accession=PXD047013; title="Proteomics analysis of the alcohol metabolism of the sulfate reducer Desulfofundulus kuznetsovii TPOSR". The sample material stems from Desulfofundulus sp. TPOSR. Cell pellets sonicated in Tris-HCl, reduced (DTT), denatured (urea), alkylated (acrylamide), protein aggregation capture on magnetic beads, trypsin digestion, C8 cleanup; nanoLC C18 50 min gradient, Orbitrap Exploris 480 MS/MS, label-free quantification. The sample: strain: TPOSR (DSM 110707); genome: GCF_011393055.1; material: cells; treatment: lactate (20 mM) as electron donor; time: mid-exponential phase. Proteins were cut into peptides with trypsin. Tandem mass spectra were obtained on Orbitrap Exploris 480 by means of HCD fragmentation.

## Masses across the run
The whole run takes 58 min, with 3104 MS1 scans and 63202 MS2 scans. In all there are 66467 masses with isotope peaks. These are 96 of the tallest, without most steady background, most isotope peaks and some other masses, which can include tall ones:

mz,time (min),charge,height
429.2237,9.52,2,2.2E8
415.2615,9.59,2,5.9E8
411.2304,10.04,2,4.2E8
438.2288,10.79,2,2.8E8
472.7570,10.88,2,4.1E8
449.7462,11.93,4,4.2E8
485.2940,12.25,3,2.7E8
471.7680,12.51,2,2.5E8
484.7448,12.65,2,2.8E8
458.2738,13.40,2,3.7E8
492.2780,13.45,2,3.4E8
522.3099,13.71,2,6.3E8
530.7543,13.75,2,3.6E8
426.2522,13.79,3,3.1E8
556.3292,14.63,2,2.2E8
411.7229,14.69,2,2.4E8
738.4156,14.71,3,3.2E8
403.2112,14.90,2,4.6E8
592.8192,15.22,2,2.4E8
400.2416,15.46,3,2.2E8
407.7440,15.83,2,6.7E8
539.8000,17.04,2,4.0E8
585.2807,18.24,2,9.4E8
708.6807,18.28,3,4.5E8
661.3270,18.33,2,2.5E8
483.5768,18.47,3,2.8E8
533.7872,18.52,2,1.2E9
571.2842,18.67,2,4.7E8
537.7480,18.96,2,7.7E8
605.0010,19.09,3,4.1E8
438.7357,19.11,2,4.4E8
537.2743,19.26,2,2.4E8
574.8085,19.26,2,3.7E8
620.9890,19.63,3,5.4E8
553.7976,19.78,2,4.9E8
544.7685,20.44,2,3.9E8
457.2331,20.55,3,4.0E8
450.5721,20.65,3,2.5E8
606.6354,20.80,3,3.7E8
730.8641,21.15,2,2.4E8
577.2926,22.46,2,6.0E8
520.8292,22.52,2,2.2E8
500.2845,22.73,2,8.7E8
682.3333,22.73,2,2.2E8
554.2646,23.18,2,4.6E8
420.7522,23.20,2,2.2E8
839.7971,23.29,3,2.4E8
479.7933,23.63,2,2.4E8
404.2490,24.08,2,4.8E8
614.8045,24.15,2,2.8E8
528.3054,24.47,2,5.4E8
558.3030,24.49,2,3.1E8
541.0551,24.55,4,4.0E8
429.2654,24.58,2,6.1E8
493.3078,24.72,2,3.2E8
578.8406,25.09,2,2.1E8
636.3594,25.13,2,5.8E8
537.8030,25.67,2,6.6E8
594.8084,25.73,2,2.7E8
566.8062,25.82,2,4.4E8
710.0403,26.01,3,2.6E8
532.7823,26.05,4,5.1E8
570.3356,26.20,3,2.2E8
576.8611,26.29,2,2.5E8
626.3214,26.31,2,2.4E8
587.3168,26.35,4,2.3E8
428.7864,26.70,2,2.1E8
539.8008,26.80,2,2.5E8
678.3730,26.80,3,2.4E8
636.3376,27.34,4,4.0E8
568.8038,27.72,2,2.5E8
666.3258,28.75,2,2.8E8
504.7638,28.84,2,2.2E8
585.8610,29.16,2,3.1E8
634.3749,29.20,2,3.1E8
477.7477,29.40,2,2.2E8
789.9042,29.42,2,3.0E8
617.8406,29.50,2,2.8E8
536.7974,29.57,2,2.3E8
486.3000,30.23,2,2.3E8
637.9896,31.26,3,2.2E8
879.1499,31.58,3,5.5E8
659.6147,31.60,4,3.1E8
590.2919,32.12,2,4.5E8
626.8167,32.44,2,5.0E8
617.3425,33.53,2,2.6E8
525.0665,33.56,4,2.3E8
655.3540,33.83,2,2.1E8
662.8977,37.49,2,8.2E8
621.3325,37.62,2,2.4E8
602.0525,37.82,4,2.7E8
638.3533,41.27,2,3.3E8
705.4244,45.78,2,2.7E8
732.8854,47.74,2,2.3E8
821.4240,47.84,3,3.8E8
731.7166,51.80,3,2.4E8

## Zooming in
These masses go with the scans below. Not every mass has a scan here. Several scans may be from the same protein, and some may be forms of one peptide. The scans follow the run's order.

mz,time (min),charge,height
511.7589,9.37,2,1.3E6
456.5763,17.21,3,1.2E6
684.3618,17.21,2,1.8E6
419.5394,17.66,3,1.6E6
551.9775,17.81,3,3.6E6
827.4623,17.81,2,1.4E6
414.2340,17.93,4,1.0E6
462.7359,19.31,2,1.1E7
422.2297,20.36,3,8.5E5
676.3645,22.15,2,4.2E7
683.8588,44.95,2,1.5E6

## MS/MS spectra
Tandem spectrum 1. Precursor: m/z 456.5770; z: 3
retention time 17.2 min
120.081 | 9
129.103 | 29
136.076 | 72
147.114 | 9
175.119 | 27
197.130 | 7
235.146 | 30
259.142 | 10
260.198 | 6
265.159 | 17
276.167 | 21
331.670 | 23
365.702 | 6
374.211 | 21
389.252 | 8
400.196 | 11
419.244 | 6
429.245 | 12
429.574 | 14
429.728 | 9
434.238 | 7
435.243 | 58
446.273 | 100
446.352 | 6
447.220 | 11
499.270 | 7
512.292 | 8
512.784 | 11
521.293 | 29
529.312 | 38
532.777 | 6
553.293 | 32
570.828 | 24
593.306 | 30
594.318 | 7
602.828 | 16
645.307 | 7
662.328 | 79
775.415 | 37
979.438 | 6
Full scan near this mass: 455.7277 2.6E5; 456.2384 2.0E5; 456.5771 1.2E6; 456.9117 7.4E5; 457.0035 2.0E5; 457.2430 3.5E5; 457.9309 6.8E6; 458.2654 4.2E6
Match: YVRQDLM[Oxidation]GITR
Est. probability: 0.99
Annotation: 446.273 y4, 662.328 b5, 136.076 Y immonium, 435.243 prec-CH4SO(3+), 529.312 y5-CH4SO, 775.415 b6, 553.293 y9(2+), 593.306 y5, 235.146 a2, 521.293 y9-CH4SO(2+), 175.119 y1, 570.828 y10-CH4SO(2+), 331.670 b5(2+), 276.167 y2, 602.828 y10(2+), 429.245 y4-NH3, 400.196 int. RQD, 259.142 y2-NH3, 389.252 y3, 594.318 y10-NH3(2+), 645.307 b5-NH3, 419.244 b3

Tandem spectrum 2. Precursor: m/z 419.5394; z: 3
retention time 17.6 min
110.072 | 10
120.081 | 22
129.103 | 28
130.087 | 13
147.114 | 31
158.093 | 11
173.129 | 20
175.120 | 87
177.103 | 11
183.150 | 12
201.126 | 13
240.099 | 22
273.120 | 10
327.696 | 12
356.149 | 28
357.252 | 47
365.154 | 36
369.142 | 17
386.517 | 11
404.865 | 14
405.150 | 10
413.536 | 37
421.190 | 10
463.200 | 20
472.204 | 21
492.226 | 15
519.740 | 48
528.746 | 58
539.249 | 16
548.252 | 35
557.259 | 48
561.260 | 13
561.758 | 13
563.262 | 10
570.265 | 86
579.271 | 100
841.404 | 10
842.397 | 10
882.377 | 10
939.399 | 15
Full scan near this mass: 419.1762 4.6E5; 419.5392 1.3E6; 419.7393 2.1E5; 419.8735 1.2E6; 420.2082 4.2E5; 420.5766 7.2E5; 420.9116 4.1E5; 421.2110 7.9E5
Match: VTLVDKAAMDR, carrying a calcium ion in place of two protons (+37.947 Da) at an undetermined site
Est. probability: 0.90
Annotation: 579.271 y10(2+), 175.120 y1, 570.265 y10-H2O(2+), 528.746 y9(2+), 519.740 y9-H2O(2+), 413.536 prec-H2O(3+), 472.204 y8(2+), 173.129 a2, 463.200 y8-H2O(2+), 492.226 y4, 201.126 b2, 158.093 y1-NH3, 386.517 y10(3+), 273.120 y2-NH3, 563.262 y5, 421.190 y3

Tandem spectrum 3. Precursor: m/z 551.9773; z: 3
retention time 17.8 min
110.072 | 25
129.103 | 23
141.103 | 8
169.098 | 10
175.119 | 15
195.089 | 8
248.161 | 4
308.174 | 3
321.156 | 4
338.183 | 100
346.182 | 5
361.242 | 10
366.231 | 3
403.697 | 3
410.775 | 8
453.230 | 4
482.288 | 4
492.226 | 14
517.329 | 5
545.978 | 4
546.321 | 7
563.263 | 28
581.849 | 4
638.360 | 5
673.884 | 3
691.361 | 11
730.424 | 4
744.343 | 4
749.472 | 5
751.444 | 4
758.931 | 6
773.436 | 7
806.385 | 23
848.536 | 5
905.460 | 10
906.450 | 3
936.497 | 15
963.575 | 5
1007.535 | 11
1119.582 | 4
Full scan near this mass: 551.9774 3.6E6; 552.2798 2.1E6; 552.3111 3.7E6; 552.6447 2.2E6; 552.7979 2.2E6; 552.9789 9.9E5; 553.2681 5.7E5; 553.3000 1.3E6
Compared with scan 2, this peptide measures about 397.31 Da heavier. Recurring here: scan 2's y1, y4 and y5.
Match: HGLKVTLVDKAAMDR
Est. probability: 0.99
Annotation: 563.263 y5, 110.072 H immonium, 806.385 y7, 175.119 y1, 492.226 y4, 691.361 y6, 905.460 y8, 195.089 b2, 758.931 y14(2+), 963.575 b9, 749.472 b7, 346.182 y6(2+), 517.329 b5-H2O, 848.536 b8, 482.288 b9(2+), 1119.582 y10, 545.978 prec-H2O(3+), 730.424 y13(2+), 581.849 b11(2+), 453.230 y8(2+), 403.697 y7(2+), 308.174 b3, 366.231 b7-H2O(2+), 673.884 y12(2+)

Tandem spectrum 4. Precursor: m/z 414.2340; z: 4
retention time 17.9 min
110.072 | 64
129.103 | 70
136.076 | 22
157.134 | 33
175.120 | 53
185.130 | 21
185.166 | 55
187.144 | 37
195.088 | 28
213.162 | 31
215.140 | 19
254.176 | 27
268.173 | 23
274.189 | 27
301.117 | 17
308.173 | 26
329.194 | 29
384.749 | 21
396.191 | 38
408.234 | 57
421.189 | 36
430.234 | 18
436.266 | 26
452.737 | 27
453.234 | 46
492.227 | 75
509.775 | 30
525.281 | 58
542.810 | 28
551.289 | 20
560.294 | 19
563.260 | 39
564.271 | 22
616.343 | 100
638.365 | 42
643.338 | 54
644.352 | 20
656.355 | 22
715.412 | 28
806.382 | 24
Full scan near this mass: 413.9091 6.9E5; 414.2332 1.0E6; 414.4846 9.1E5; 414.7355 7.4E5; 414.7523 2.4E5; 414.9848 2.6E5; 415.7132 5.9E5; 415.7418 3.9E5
Same neutral mass as scan 3, in a different charge state and at about the same time. Recurring here: that scan's b2, b3, y1, y4, y5, y7 and y8(2+).
Match: HGLKVTLVDKAAMDR
Est. probability: 0.99
Annotation: 492.227 y4, 110.072 H immonium, 175.120 y1, 453.234 y8(2+), 563.260 y5, 421.189 y3, 509.775 y9(2+), 195.088 b2, 308.173 b3, 436.266 b4, 806.382 y7, 268.173 b5(2+), 551.289 y10-H2O(2+), 560.294 y10(2+)

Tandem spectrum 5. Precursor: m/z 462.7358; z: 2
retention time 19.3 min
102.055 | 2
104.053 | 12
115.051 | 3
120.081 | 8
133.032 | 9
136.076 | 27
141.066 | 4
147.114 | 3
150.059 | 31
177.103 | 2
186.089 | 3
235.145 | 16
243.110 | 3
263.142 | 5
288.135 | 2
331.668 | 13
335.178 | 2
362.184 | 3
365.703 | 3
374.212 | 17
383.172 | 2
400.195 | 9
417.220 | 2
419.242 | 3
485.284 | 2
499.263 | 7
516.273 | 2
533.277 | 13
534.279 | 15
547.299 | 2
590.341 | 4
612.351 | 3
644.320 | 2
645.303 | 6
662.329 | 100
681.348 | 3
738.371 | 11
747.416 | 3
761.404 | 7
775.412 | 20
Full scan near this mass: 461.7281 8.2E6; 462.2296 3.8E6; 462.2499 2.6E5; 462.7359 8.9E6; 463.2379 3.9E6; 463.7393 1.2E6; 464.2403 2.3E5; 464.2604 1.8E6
Compared with scan 1, this peptide measures about 443.25 Da lighter. The peaks in common include that scan's b3, b5, b5(2+) and b6. Moved by the same mass: that scan's y5 to 150.059 (y1 here).
Match: YVRQDLM
Est. probability: 0.98
Annotation: 662.329 b5, 150.059 y1, 136.076 Y immonium, 775.412 b6, 235.145 a2, 331.668 b5(2+), 104.053 M immonium, 400.195 int. RQD, 499.263 int. VRQD, 761.404 y6, 645.303 b5-NH3, 263.142 b2, 747.416 a6, 419.242 b3, 644.320 b5-H2O, 547.299 b4

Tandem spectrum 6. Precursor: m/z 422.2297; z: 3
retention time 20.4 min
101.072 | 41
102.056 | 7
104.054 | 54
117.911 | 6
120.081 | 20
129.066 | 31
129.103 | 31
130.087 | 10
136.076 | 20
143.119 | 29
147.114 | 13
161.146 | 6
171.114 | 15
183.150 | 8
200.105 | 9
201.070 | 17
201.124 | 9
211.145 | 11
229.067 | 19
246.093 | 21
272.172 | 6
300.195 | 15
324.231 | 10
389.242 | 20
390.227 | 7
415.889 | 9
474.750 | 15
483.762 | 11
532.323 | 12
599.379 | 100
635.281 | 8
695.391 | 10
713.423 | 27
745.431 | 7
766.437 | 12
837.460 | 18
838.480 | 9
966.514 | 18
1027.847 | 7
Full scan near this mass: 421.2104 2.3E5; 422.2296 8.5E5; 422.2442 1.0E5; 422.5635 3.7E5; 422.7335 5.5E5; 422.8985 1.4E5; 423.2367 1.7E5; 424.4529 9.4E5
Match: GAAVEAAYWAKK
Est. probability: 0.99
Annotation: 101.072 a2, 129.103 y1-H2O, 129.066 b2, 136.076 Y immonium, 966.514 y8, 837.460 y7, 474.750 y8-H2O(2+), 147.114 y1, 532.323 y4, 766.437 y6, 483.762 y8(2+), 695.391 y5, 130.087 y1-NH3, 200.105 b3, 102.056 E immonium

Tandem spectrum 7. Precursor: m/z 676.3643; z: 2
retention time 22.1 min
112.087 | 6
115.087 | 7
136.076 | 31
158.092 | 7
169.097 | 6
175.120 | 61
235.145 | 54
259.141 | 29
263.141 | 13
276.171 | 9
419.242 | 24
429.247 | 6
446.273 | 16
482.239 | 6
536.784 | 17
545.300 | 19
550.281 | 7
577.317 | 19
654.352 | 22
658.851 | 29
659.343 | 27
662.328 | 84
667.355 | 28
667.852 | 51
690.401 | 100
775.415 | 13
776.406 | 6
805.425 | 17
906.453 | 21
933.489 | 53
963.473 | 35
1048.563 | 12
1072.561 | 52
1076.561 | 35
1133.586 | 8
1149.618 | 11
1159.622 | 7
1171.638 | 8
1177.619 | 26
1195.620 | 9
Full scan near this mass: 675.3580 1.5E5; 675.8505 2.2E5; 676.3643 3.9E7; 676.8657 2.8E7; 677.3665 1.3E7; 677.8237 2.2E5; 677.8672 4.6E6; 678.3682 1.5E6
Against scan 1, this peptide measures about 16.00 Da lighter. Shared peaks include scan 1's b3, b5, b6, y1, y2 and y4. Shifted by that mass, divided by the ion's charge: that scan's y5 to 577.317, y9(2+) to 545.300.
Match: YVRQDLMGITR
Est. probability: 0.99
Annotation: 690.401 y6, 662.328 b5, 175.120 y1, 235.145 a2, 933.489 y8, 1072.561 y9-NH3, 667.852 prec-NH3(2+), 963.473 b8, 1076.561 b9, 136.076 Y immonium, 259.141 y2-NH3, 667.355 prec-H2O(2+), 1177.619 b10, 419.242 b3, 906.453 b7, 545.300 y9(2+), 577.317 y5, 805.425 y7, 536.784 y9-NH3(2+), 446.273 y4, 775.415 b6, 263.141 b2, 1048.563 a9, 1149.618 a10, 276.171 y2, 1171.638 y10-NH3, 158.092 y1-NH3, 482.239 b8(2+), 429.247 y4-NH3, 112.087 R-NH3 immonium

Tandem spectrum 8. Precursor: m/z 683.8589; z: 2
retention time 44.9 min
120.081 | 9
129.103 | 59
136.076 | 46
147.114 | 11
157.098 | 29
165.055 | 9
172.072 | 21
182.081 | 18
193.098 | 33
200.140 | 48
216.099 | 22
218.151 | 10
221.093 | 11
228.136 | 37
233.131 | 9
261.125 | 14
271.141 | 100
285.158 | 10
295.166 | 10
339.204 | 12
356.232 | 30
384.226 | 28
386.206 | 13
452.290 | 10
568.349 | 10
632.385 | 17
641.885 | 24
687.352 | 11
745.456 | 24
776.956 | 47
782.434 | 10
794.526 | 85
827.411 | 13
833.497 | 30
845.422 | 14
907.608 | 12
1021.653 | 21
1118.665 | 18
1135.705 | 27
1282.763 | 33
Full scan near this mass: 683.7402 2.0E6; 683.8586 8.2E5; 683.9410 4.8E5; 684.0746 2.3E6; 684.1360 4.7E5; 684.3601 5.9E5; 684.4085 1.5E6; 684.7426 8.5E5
Match: SGAVAMGLSAINLY
Est. probability: 0.90
Annotation: 136.076 Y immonium, 216.099 b3, 182.081 y1, 845.422 b10, 827.411 b10-H2O, 386.206 b5, 687.352 b8, 295.166 y2

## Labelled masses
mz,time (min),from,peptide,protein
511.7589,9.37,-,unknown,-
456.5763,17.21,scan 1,YVRQDLM[Oxidation]GITR,Adenylylsulfate reductase subunit A (A0A1M6L506)
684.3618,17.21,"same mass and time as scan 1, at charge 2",YVRQDLM[Oxidation]GITR,Adenylylsulfate reductase subunit A (A0A1M6L506)
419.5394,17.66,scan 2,VTLVDKAAMDR with a calcium ion in place of two protons (+37.947 Da); the site is not settled,Adenylylsulfate reductase subunit A (A0A1M6L506)
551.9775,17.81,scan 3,HGLKVTLVDKAAMDR,Adenylylsulfate reductase subunit A (A0A1M6L506)
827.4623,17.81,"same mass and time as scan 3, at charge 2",HGLKVTLVDKAAMDR,Adenylylsulfate reductase subunit A (A0A1M6L506)
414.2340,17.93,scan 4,HGLKVTLVDKAAMDR,Adenylylsulfate reductase subunit A (A0A1M6L506)
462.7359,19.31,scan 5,YVRQDLM,Adenylylsulfate reductase subunit A (A0A1M6L506)
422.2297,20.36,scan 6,GAAVEAAYWAKK,Adenylylsulfate reductase subunit A (A0A1M6L506)
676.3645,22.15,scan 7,YVRQDLMGITR,Adenylylsulfate reductase subunit A (A0A1M6L506)
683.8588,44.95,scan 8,SGAVAMGLSAINLY,Adenylylsulfate reductase subunit A (A0A1M6L506)

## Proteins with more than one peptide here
- Scans 1, 2, 3, 4, 5, 6, 7 and 8: 6 peptides of Adenylylsulfate reductase subunit A (SAMN02745219_03058, A0A1M6L506, Desulfofundulus thermosubterraneus). These scans cover residues 24-64 and 80-90 of its 627 residues.